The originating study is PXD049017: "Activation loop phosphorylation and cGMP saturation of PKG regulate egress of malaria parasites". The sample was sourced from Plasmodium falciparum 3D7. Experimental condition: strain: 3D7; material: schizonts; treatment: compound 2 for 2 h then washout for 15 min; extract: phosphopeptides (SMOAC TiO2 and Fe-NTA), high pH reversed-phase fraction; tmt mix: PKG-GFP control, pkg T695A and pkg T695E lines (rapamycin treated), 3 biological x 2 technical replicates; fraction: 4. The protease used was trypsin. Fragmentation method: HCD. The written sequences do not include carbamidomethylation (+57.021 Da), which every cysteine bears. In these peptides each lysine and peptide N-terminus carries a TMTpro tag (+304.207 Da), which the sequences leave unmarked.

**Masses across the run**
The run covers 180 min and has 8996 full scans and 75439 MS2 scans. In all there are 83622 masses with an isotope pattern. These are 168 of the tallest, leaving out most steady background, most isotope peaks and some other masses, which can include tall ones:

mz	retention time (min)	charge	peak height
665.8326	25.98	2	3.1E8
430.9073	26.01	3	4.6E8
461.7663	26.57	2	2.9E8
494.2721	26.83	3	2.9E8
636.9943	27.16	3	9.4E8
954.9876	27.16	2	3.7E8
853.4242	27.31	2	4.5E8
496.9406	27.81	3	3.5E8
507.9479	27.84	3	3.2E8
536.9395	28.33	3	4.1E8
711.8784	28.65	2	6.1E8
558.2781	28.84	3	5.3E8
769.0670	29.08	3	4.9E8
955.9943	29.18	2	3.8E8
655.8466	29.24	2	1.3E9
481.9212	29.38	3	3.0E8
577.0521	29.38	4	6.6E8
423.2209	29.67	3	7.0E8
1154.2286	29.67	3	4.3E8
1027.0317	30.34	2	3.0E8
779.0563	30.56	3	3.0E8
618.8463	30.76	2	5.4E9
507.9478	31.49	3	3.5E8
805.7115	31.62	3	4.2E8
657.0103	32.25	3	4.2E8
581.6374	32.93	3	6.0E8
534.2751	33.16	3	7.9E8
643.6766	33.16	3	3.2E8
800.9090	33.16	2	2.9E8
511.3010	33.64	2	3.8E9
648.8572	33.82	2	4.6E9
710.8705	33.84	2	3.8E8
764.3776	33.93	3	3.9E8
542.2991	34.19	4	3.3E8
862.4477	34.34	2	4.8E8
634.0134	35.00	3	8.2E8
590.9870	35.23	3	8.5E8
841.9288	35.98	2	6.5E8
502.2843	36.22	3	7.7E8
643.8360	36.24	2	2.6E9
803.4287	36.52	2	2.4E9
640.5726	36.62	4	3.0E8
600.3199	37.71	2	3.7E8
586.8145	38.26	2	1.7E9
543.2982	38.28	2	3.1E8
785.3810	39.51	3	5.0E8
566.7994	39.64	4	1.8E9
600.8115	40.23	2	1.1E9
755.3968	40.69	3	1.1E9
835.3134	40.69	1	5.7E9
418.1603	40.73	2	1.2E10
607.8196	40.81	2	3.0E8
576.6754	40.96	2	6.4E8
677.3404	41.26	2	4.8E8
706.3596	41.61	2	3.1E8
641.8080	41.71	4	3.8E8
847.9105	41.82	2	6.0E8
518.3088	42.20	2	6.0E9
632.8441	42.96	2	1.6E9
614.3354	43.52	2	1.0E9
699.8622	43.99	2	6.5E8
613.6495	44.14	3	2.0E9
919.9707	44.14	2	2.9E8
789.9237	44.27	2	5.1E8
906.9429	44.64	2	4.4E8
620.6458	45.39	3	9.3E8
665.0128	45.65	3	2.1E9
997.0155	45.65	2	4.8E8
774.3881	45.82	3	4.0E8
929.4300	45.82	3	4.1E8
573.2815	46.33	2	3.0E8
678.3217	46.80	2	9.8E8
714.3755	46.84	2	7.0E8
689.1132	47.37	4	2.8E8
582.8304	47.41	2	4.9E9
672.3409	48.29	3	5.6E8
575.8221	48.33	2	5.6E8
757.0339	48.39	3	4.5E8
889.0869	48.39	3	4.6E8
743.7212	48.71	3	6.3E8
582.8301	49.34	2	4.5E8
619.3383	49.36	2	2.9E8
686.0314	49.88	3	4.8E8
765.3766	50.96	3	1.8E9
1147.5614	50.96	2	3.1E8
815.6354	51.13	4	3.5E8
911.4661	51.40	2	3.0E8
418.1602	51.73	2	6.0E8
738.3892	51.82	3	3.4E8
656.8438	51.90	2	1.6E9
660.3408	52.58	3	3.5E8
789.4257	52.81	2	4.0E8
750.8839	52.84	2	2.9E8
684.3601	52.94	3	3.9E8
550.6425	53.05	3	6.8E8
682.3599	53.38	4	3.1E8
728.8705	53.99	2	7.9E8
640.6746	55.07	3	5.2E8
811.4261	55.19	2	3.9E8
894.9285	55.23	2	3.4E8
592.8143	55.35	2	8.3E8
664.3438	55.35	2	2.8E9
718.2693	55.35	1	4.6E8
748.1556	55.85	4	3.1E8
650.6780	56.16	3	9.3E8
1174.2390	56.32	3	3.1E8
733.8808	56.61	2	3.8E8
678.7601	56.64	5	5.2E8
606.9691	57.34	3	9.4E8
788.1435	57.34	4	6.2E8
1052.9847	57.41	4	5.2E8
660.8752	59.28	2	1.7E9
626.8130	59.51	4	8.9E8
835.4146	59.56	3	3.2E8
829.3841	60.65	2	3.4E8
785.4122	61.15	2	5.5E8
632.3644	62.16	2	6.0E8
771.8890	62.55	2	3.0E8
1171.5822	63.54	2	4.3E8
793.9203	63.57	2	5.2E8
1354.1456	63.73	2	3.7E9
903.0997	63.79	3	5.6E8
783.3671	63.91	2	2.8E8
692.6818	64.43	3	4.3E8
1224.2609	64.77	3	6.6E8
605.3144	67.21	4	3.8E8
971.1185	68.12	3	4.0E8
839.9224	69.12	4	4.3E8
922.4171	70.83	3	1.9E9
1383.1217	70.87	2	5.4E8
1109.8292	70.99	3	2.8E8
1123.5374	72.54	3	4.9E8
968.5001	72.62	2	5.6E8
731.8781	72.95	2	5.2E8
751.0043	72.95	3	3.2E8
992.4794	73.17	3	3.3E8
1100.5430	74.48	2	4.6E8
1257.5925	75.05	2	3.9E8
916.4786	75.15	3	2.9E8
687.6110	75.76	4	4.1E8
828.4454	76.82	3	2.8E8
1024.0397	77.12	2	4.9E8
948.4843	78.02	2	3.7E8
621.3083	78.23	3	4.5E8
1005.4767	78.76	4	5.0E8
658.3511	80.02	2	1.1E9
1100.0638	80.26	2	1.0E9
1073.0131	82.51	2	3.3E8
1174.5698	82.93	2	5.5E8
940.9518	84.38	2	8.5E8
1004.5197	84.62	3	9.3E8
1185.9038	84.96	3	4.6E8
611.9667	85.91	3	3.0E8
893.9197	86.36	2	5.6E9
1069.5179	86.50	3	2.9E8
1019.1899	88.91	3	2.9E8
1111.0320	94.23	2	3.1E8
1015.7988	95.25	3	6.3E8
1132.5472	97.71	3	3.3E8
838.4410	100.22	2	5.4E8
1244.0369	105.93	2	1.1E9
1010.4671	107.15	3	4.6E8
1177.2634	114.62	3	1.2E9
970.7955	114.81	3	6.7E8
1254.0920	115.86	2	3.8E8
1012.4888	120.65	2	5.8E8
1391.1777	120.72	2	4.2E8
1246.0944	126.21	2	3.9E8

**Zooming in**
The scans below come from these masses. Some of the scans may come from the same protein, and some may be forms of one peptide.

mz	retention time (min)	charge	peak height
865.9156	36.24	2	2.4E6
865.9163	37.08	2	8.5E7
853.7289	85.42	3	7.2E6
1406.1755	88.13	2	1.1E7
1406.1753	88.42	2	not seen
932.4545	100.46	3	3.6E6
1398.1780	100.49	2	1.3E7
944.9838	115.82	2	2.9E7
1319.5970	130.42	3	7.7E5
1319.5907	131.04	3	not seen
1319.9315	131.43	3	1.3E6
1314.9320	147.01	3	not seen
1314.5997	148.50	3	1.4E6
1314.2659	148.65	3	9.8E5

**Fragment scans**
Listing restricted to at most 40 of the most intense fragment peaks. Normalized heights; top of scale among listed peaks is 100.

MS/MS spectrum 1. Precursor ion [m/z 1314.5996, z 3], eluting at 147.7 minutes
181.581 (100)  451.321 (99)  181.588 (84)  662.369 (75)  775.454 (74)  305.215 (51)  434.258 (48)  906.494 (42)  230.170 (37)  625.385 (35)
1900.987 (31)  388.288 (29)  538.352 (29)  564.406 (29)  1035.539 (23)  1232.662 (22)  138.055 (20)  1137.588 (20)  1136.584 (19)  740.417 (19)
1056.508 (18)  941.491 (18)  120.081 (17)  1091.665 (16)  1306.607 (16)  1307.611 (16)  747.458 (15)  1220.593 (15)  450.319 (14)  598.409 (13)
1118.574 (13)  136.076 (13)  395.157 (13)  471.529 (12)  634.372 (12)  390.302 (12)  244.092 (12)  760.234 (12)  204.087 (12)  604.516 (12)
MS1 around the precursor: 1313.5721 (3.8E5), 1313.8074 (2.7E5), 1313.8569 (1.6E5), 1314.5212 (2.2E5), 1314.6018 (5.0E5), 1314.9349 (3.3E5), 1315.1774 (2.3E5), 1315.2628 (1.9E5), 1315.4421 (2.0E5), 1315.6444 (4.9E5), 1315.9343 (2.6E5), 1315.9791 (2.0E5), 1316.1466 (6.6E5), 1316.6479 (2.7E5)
Proposed peptide: EVELMETIENLS[+79.9663]DDIGSNNFSYDSNDSSK with an M+1 precursor 50%; else EVELMETIENLSDDIGS[+79.9663]NNFSYDSNDSSK with an M+1 precursor 35%
The peaks do not settle the modification site.
From: Uncharacterized protein (PF3D7_1328300, Q8IE43)
Peak labels for the leading candidate: 451.321 [y1]; 538.352 [y2]; 625.385 [y3]; 740.417 [y4]; 941.491 [y6]; 1056.508 [y7]; 1306.607 [y9]; 434.258 [b1]; 662.369 [b3]; 775.454 [b4]; 906.494 [b5]; 1035.539 [b6]; 1136.584 [b7]; 1118.574 [b7-H2O]; 634.372 [a3]; 747.458 [a4]; 244.092 [int. EN]; 120.081 [immonium F]; 136.076 [immonium Y]; 305.215 [tag ion]; 1137.588 [b7 iso1]; 1307.611 [y9 iso1]

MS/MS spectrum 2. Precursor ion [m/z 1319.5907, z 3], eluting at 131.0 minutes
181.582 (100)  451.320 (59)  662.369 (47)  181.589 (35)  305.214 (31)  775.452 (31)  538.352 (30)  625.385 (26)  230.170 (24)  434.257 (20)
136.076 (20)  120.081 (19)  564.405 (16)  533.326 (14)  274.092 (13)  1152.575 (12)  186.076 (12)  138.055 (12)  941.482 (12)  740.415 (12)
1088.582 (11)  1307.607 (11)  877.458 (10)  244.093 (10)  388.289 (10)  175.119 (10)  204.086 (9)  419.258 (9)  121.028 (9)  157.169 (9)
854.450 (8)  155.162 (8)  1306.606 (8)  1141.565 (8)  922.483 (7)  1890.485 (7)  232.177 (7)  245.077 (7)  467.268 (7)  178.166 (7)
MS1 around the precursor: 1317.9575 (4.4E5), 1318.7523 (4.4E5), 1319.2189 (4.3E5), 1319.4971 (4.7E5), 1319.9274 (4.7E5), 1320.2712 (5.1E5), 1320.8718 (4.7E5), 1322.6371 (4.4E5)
Proposed peptide: EVELM[+15.9949]ETIENLS[+79.9663]DDIGSNNFSYDSNDSSK 45%; else EVELM[+15.9949]ETIENLSDDIGS[+79.9663]NNFSYDSNDSSK 35%
The peaks do not settle the modification site.
From: Uncharacterized protein (PF3D7_1328300, Q8IE43)
Peak labels for the leading candidate: 451.320 [y1]; 538.352 [y2]; 625.385 [y3]; 740.415 [y4]; 854.450 [y5]; 941.482 [y6]; 1306.606 [y9]; 434.257 [b1]; 533.326 [b2]; 662.369 [b3]; 775.452 [b4]; 922.483 [b5]; 1152.575 [b7]; 1088.582 [b7-CH4SO]; 244.093 [int. EN]; 120.081 [immonium F]; 136.076 [immonium Y]; 305.214 [tag ion]; 1307.607 [y9 iso1]

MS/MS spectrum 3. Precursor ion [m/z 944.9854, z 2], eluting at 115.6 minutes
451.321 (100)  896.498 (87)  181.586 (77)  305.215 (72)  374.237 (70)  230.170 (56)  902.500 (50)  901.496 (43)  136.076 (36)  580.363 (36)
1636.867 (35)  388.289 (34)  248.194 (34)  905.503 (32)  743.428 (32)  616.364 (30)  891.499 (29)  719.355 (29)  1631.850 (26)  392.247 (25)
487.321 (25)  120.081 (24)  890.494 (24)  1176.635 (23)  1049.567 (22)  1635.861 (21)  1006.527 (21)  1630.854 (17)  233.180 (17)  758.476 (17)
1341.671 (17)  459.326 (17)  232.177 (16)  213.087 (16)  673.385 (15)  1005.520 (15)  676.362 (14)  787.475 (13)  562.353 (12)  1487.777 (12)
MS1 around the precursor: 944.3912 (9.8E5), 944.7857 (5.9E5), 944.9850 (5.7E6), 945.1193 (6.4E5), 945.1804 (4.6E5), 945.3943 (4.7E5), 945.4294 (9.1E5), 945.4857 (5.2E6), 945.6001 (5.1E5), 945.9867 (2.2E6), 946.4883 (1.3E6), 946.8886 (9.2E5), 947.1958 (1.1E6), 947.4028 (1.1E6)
Proposed peptide: S[+79.9663]LEGLDFYEK 98%
From: Uncharacterized protein (PF3D7_0724700, C0H4P2)
Peak labels: 451.321 [y1]; 580.363 [y2]; 743.428 [y3]; 890.494 [y4]; 1005.520 [y5]; 562.353 [y2-H2O]; 487.321 [b2-H3PO4]; 616.364 [b3-H3PO4]; 673.385 [b4-H3PO4]; 901.496 [b6-H3PO4]; 120.081 [immonium F]; 136.076 [immonium Y]; 305.215 [tag ion]

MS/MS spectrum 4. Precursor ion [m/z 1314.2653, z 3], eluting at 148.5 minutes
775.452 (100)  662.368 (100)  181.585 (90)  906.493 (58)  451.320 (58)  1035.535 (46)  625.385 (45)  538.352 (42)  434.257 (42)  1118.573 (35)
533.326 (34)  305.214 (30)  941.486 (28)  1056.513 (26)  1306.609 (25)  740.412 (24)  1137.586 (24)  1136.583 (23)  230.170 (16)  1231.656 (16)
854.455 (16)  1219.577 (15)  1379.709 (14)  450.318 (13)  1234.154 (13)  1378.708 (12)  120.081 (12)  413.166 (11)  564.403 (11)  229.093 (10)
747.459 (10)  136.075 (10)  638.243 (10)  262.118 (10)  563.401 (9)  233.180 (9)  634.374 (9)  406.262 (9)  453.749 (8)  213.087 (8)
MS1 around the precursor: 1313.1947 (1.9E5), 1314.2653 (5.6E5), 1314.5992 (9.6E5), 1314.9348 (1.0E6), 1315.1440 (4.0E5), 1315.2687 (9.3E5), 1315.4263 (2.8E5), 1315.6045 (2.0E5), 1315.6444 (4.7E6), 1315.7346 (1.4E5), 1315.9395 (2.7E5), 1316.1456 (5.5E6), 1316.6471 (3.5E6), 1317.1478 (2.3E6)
Proposed peptide: EVELMETIENLS[+79.9663]DDIGSNNFSYDSNDSSK 55%; else EVELMETIENLSDDIGS[+79.9663]NNFSYDSNDSSK 40%
The peaks do not settle the modification site.
From: Uncharacterized protein (PF3D7_1328300, Q8IE43)
Peak labels for the leading candidate: 451.320 [y1]; 538.352 [y2]; 625.385 [y3]; 740.412 [y4]; 854.455 [y5]; 941.486 [y6]; 1056.513 [y7]; 1219.577 [y8]; 1306.609 [y9]; 434.257 [b1]; 533.326 [b2]; 662.368 [b3]; 775.452 [b4]; 906.493 [b5]; 1035.535 [b6]; 1136.583 [b7]; 1378.708 [b9]; 1118.573 [b7-H2O]; 1231.656 [b8-H2O]; 406.262 [a1]; 634.374 [a3]; 747.459 [a4]; 229.093 [int. NN]; 262.118 [int. NF]; 120.081 [immonium F]; 136.075 [immonium Y]; 305.214 [tag ion]; 1137.586 [b7 iso1]; 1379.709 [b9 iso1]

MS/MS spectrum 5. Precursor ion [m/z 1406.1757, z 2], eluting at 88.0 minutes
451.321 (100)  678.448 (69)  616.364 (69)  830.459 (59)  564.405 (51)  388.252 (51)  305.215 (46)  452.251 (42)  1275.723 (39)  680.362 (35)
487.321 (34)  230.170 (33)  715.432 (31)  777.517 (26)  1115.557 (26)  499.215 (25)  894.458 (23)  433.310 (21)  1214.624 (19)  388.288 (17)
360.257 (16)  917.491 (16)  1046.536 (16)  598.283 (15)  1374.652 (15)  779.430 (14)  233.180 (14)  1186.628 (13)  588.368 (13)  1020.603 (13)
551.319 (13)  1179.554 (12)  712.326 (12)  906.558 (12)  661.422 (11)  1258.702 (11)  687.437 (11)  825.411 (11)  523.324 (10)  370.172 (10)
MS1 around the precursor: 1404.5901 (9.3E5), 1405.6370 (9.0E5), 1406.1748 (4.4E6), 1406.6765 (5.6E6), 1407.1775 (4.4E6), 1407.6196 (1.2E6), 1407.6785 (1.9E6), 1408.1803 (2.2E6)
Proposed peptide: M[+15.9949]VEVDS[+79.9663]ESVCPGTNEVNLK 50%; else M[+15.9949]VEVDSES[+79.9663]VCPGTNEVNLK 50%
The peaks do not settle the modification site.
From: Exported protein (Hyp9) (PF3D7_0220600, O96278)
Peak labels for the leading candidate: 451.321 [y1]; 564.405 [y2]; 678.448 [y3]; 777.517 [y4]; 906.558 [y5]; 1020.603 [y6]; 1275.723 [y9]; 452.251 [b1]; 551.319 [b2]; 680.362 [b3]; 779.430 [b4]; 894.458 [b5]; 433.310 [y1-H2O]; 661.422 [y3-NH3]; 1258.702 [y9-NH3]; 487.321 [b2-CH4SO]; 616.364 [b3-CH4SO]; 715.432 [b4-CH4SO]; 830.459 [b5-CH4SO]; 1179.554 [b8-H3PO4]; 523.324 [a2]; 370.172 [int. PGTN]; 499.215 [int. PGTNE]; 598.283 [int. PGTNEV]; 305.215 [tag ion]

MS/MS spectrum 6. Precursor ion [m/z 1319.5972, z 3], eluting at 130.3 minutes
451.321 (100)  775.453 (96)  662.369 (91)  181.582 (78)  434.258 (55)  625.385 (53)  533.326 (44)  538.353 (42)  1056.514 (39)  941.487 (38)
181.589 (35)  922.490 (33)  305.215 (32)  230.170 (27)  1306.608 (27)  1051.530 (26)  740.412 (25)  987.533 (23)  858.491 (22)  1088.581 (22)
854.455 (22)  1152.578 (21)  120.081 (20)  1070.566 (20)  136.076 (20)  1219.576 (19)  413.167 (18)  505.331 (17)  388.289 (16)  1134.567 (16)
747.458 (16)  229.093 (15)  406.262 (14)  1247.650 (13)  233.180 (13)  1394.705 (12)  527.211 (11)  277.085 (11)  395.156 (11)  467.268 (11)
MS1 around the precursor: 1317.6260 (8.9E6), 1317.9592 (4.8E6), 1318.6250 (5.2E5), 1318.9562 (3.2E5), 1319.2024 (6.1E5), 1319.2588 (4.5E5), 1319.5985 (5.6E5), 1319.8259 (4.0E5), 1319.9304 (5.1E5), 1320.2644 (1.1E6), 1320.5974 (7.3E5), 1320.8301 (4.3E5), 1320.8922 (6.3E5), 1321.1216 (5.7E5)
Proposed peptide: EVELM[+15.9949]ETIENLS[+79.9663]DDIGSNNFSYDSNDSSK 55%; else EVELM[+15.9949]ETIENLSDDIGS[+79.9663]NNFSYDSNDSSK 40%
The peaks do not settle the modification site.
From: Uncharacterized protein (PF3D7_1328300, Q8IE43)
Peak labels for the leading candidate: 451.321 [y1]; 538.353 [y2]; 625.385 [y3]; 740.412 [y4]; 854.455 [y5]; 941.487 [y6]; 1056.514 [y7]; 1219.576 [y8]; 1306.608 [y9]; 434.258 [b1]; 533.326 [b2]; 662.369 [b3]; 775.453 [b4]; 922.490 [b5]; 1051.530 [b6]; 1152.578 [b7]; 1394.705 [b9]; 858.491 [b5-CH4SO]; 987.533 [b6-CH4SO]; 1088.581 [b7-CH4SO]; 1134.567 [b7-H2O]; 1247.650 [b8-H2O]; 406.262 [a1]; 505.331 [a2]; 747.458 [a4]; 229.093 [int. NN]; 277.085 [int. M[+15.9949]E]; 120.081 [immonium F]; 136.076 [immonium Y]; 305.215 [tag ion]

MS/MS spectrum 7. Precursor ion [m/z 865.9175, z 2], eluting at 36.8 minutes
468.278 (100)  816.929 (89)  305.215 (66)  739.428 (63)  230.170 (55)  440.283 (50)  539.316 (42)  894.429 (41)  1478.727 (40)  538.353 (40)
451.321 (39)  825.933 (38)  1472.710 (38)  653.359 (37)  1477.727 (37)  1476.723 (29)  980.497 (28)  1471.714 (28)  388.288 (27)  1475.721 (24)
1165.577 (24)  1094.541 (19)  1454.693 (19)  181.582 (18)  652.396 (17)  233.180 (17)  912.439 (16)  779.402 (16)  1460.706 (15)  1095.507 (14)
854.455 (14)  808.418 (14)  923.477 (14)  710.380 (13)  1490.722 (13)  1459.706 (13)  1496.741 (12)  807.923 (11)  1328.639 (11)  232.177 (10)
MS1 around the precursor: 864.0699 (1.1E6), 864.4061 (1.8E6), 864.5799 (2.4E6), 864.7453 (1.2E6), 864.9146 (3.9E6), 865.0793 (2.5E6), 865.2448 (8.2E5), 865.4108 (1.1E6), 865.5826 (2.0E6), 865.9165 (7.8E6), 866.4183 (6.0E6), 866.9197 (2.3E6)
Proposed peptide: YANGS[+79.9663]DSNSK 98%
From: Zinc finger (CCCH type) protein, putative (PF3D7_1315400, A0A5K1K8E3)
Peak labels: 451.321 [y1]; 538.353 [y2]; 652.396 [y3]; 739.428 [y4]; 854.455 [y5]; 468.278 [b1]; 539.316 [b2]; 653.359 [b3]; 710.380 [b4]; 923.477 [y6-H3PO4]; 980.497 [y7-H3PO4]; 1094.541 [y8-H3PO4]; 1165.577 [y9-H3PO4]; 779.402 [b5-H3PO4]; 894.429 [b6-H3PO4]; 1095.507 [b8-H3PO4]; 440.283 [a1]; 816.929 [p-H3PO4²⁺]; 305.215 [tag ion]

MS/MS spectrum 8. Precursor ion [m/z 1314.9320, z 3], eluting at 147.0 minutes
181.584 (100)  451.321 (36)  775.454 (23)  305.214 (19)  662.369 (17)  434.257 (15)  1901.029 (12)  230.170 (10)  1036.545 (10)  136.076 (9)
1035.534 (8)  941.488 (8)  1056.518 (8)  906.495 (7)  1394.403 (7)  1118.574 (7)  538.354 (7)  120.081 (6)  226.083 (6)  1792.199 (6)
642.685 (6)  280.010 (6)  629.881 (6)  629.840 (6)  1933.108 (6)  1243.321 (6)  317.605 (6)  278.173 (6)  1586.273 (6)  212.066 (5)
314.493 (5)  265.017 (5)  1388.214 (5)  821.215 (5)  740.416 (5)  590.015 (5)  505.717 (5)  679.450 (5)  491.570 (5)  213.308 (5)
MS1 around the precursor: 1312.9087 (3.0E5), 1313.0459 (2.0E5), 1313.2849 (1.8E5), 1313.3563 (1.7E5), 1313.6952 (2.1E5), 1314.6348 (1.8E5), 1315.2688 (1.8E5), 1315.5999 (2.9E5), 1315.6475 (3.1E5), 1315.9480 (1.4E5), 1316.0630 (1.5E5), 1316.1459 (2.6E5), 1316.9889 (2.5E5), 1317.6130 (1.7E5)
Proposed peptide: EVELMET[+79.9663]IENLSDDIGSNNFSYDSNDSSK with an M+2 precursor 30%; else EVELMETIENLSDDIGSNNFS[+79.9663]YDSNDSSK with an M+2 precursor 15%; else EVELMETIENLS[+79.9663]DDIGSNNFSYDSNDSSK with an M+2 precursor 10%; else EVELMETIENLSDDIGSNNFSY[+79.9663]DSNDSSK with an M+2 precursor 10%
The peaks do not settle the modification site.
From: Uncharacterized protein (PF3D7_1328300, Q8IE43), if the peptide is right
Peak labels for the leading candidate: 451.321 [y1]; 538.354 [y2]; 740.416 [y4]; 941.488 [y6]; 1056.518 [y7]; 434.257 [b1]; 662.369 [b3]; 775.454 [b4]; 906.495 [b5]; 1035.534 [b6]; 1118.574 [b7-H3PO4]; 120.081 [immonium F]; 136.076 [immonium Y]; 305.214 [tag ion]; 1036.545 [b6 iso1]

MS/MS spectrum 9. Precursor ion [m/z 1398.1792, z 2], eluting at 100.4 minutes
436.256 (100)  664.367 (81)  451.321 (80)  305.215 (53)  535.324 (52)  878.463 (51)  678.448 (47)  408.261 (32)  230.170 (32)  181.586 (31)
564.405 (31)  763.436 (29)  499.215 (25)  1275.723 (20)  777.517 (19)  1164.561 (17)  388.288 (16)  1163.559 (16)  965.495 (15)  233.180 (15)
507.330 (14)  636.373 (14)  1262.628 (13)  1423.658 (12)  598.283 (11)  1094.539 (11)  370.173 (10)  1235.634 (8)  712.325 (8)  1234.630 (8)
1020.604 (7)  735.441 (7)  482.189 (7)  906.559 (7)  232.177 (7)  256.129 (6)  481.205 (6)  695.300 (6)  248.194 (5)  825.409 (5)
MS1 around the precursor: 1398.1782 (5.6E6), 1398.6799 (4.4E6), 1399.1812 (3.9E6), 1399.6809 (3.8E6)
Proposed peptide: MVEVDSES[+79.9663]VCPGTNEVNLK 99%
From: Exported protein (Hyp9) (PF3D7_0220600, O96278)
Peak labels: 451.321 [y1]; 564.405 [y2]; 678.448 [y3]; 777.517 [y4]; 906.559 [y5]; 1020.604 [y6]; 1275.723 [y9]; 436.256 [b1]; 535.324 [b2]; 664.367 [b3]; 763.436 [b4]; 878.463 [b5]; 965.495 [b6]; 1094.539 [b7]; 1163.559 [b8-H3PO4]; 1262.628 [b9-H3PO4]; 408.261 [a1]; 507.330 [a2]; 636.373 [a3]; 735.441 [a4]; 256.129 [int. PGT]; 370.173 [int. PGTN]; 499.215 [int. PGTNE]; 598.283 [int. PGTNEV]; 305.215 [tag ion]; 1164.561 [b8-H3PO4 iso1]

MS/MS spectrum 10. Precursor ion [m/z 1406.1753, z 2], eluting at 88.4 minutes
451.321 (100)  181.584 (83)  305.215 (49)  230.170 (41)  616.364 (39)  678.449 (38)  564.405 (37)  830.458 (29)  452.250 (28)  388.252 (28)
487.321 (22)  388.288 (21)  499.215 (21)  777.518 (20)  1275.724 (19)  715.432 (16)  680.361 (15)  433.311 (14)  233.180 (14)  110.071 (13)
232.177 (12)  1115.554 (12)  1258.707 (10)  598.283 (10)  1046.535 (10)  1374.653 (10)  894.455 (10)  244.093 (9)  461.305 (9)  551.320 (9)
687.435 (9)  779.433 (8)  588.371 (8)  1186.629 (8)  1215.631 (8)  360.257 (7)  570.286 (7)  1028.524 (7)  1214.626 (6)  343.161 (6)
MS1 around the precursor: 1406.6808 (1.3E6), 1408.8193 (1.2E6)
Against scan 9, the neutral mass is about 15.99 Da heavier. The peaks in common include scan 9's y1, y2, y3, y4 and y9. Moved by the same mass: that scan's b1 to 452.250, b2 to 551.320, b3 to 680.361, b4 to 779.433, b5 to 894.455.
Proposed peptide: M[+15.9949]VEVDS[+79.9663]ESVCPGTNEVNLK 65%; else M[+15.9949]VEVDSES[+79.9663]VCPGTNEVNLK 35%
The peaks do not settle the modification site.
From: Exported protein (Hyp9) (PF3D7_0220600, O96278)
Peak labels for the leading candidate: 451.321 [y1]; 564.405 [y2]; 678.449 [y3]; 777.518 [y4]; 1275.724 [y9]; 452.250 [b1]; 551.320 [b2]; 680.361 [b3]; 779.433 [b4]; 894.455 [b5]; 433.311 [y1-H2O]; 1258.707 [y9-NH3]; 487.321 [b2-CH4SO]; 616.364 [b3-CH4SO]; 715.432 [b4-CH4SO]; 830.458 [b5-CH4SO]; 343.161 [int. NEV]; 499.215 [int. PGTNE]; 598.283 [int. PGTNEV]; 305.215 [tag ion]

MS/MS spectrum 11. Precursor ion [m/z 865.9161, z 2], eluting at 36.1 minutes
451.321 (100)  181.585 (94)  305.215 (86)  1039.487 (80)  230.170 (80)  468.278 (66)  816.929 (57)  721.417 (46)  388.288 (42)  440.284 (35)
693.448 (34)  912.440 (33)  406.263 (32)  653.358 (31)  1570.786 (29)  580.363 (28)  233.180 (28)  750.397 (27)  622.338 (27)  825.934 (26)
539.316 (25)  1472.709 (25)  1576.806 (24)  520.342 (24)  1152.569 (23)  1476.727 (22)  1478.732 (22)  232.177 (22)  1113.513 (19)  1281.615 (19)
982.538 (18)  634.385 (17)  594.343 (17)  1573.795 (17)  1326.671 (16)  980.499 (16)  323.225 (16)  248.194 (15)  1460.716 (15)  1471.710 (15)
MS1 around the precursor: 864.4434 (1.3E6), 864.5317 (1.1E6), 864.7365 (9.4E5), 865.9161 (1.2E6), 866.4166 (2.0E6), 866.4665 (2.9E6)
Same precursor as scan 7. A modification may sit on another residue here, which would move the fragments between the two sites. Shared peaks include that scan's b1, b2, b3 and y1.
Proposed peptide: YANGSDSNS[+79.9663]K 99%
From: Zinc finger (CCCH type) protein, putative (PF3D7_1315400, A0A5K1K8E3)
Peak labels: 451.321 [y1]; 468.278 [b1]; 539.316 [b2]; 653.358 [b3]; 912.440 [b6]; 1113.513 [b8]; 520.342 [y2-H3PO4]; 634.385 [y3-H3PO4]; 721.417 [y4-H3PO4]; 980.499 [y7-H3PO4]; 440.284 [a1]; 816.929 [p-H3PO4²⁺]; 305.215 [tag ion]
Likely co-fragmented peptide: TSEQSSDIEK, charge 2, m/z 866.47; its peaks: 580.363 [y2]; 622.338 [b3]; 693.448 [y3]; 750.397 [b4]; 982.538 [y6]; 1039.487 [b7]; 1152.569 [b8]; 1281.615 [b9]; 1326.671 [y9]

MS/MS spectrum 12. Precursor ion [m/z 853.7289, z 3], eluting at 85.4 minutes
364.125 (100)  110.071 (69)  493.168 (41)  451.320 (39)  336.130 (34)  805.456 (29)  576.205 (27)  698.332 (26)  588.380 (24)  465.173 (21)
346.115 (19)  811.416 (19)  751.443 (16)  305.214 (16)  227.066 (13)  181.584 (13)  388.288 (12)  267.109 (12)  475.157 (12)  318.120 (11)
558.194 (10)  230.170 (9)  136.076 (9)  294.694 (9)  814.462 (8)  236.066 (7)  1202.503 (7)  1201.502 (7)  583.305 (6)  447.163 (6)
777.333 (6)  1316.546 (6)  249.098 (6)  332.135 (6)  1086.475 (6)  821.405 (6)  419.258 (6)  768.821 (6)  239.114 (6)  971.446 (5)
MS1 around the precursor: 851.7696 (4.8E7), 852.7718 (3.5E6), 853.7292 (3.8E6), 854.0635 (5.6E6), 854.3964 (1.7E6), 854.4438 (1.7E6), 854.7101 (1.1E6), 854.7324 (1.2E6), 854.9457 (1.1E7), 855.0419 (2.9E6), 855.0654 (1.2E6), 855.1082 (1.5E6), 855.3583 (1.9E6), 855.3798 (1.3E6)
Proposed peptide: YDDICDDNVS[+79.9663]NIYHK 98%
From: Uncharacterized protein (PF3D7_0724700, C0H4P2)
Peak labels: 451.320 [y1]; 588.380 [y2]; 294.694 [y2²⁺]; 751.443 [y3]; 583.305 [b2]; 698.332 [b3]; 811.416 [b4]; 971.446 [b5]; 1086.475 [b6]; 1201.502 [b7]; 558.194 [int. S[+79.9663]NIY]; 110.071 [immonium H]; 136.076 [immonium Y]; 305.214 [tag ion]; 1202.503 [b7 iso1]

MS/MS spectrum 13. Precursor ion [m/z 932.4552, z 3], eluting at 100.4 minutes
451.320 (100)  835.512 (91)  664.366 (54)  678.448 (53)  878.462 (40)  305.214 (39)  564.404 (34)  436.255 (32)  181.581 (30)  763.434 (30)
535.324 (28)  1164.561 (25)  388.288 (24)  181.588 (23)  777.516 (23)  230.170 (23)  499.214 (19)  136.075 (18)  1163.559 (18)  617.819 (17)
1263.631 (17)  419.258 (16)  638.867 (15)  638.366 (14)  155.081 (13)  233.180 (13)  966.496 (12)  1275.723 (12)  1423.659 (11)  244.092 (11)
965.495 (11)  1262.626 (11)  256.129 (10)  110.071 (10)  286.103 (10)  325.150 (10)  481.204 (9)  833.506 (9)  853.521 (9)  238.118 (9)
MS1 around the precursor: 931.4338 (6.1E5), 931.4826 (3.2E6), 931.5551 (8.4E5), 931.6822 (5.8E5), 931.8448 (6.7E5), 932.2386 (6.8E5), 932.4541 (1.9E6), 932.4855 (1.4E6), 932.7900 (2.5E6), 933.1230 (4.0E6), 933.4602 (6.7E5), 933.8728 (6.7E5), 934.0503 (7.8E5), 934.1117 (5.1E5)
Same neutral mass as scan 9, at another charge and at about the same time. Shared peaks include that scan's b4, b5, b6, y1, y2, y3, y4 and y9.
Proposed peptide: MVEVDSES[+79.9663]VCPGTNEVNLK 95%
From: Exported protein (Hyp9) (PF3D7_0220600, O96278)
Peak labels: 451.320 [y1]; 564.404 [y2]; 678.448 [y3]; 777.516 [y4]; 1275.723 [y9]; 638.366 [y9²⁺]; 436.255 [b1]; 535.324 [b2]; 664.366 [b3]; 763.434 [b4]; 878.462 [b5]; 965.495 [b6]; 1163.559 [b8-H3PO4]; 1262.626 [b9-H3PO4]; 155.081 [int. PG]; 238.118 [int. PGT-H2O]; 244.092 [int. NE]; 256.129 [int. PGT]; 499.214 [int. PGTNE]; 305.214 [tag ion]; 638.867 [y9²⁺ iso1]; 966.496 [b6 iso1]; 1164.561 [b8-H3PO4 iso1]; 1263.631 [b9-H3PO4 iso1]

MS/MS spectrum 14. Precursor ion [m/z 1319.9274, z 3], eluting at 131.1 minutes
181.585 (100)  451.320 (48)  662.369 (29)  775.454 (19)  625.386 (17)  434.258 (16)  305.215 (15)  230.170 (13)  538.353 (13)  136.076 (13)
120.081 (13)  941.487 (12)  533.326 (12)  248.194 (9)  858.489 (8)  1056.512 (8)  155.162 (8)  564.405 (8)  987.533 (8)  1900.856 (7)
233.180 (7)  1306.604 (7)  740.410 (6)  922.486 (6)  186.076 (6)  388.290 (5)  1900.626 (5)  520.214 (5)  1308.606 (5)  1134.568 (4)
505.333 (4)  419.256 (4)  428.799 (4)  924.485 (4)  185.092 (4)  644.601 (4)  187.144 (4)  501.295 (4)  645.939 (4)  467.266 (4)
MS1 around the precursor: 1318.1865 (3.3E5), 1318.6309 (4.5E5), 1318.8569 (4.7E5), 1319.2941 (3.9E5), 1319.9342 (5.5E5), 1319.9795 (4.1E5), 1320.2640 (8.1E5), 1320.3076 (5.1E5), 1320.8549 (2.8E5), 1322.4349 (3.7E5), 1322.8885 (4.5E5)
Proposed peptide: EVELM[+15.9949]ET[+79.9663]IENLSDDIGSNNFSYDSNDSSK with an M+1 precursor 25%; else EVELM[+15.9949]ET[+79.9663]IENLSDDIGSN[+0.9840]NFSYDSNDSSK 15%; else EVELM[+15.9949]ET[+79.9663]IEN[+0.9840]LSDDIGSNNFSYDSNDSSK 15%; else EVELM[+15.9949]ETIENLS[+79.9663]DDIGSNNFSYDSNDSSK with an M+1 precursor 10%
From: Uncharacterized protein (PF3D7_1328300, Q8IE43), if the peptide is right
Peak labels for the leading candidate: 451.320 [y1]; 538.353 [y2]; 625.386 [y3]; 740.410 [y4]; 941.487 [y6]; 1056.512 [y7]; 1306.604 [y9]; 434.258 [b1]; 533.326 [b2]; 662.369 [b3]; 775.454 [b4]; 922.486 [b5]; 858.489 [b5-CH4SO]; 987.533 [b6-CH4SO]; 1134.568 [b7-H3PO4]; 505.333 [a2]; 120.081 [immonium F]; 136.076 [immonium Y]; 305.215 [tag ion]

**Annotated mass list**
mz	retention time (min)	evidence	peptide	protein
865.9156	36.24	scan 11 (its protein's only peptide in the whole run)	YANGSDSNS[+79.9663]K	Zinc finger (CCCH type) protein, putative (A0A5K1K8E3) (rests on one peptide)
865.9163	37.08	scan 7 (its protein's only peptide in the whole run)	YANGS[+79.9663]DSNSK	Zinc finger (CCCH type) protein, putative (A0A5K1K8E3) (rests on one peptide)
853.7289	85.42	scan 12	YDDICDDNVS[+79.9663]NIYHK	Uncharacterized protein (C0H4P2)
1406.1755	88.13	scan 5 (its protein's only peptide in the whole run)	M[+15.9949]VEVDS[+79.9663]ESVCPGTNEVNLK (site uncertain)	Exported protein (Hyp9) (O96278) (rests on one peptide)
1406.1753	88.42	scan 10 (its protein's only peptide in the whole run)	M[+15.9949]VEVDS[+79.9663]ESVCPGTNEVNLK (site uncertain)	Exported protein (Hyp9) (O96278) (rests on one peptide)
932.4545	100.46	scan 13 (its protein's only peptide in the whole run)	MVEVDSES[+79.9663]VCPGTNEVNLK	Exported protein (Hyp9) (O96278) (rests on one peptide)
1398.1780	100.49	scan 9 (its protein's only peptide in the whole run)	MVEVDSES[+79.9663]VCPGTNEVNLK	Exported protein (Hyp9) (O96278) (rests on one peptide)
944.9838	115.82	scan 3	S[+79.9663]LEGLDFYEK	Uncharacterized protein (C0H4P2)
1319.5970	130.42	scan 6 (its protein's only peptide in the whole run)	EVELM[+15.9949]ETIENLS[+79.9663]DDIGSNNFSYDSNDSSK (site uncertain)	Uncharacterized protein (Q8IE43) (rests on one peptide)
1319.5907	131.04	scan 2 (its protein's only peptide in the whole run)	EVELM[+15.9949]ETIENLS[+79.9663]DDIGSNNFSYDSNDSSK (site uncertain)	Uncharacterized protein (Q8IE43) (rests on one peptide)
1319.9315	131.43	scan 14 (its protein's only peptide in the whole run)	EVELM[+15.9949]ET[+79.9663]IENLSDDIGSNNFSYDSNDSSK with an M+1 precursor (only a guess)	Uncharacterized protein (Q8IE43), if the peptide is right (rests on one peptide)
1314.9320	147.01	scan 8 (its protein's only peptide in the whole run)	EVELMET[+79.9663]IENLSDDIGSNNFSYDSNDSSK with an M+2 precursor (only a guess)	Uncharacterized protein (Q8IE43), if the peptide is right (rests on one peptide)
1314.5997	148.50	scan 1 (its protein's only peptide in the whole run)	EVELMETIENLS[+79.9663]DDIGSNNFSYDSNDSSK with an M+1 precursor (site uncertain)	Uncharacterized protein (Q8IE43) (rests on one peptide)
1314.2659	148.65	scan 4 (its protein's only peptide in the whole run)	EVELMETIENLS[+79.9663]DDIGSNNFSYDSNDSSK (site uncertain)	Uncharacterized protein (Q8IE43) (rests on one peptide)

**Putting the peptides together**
- Scans 3 and 12: 2 peptides of Uncharacterized protein (PF3D7_0724700, C0H4P2). These scans cover residues 1816-1830 and 1858-1867 of its 3489 residues.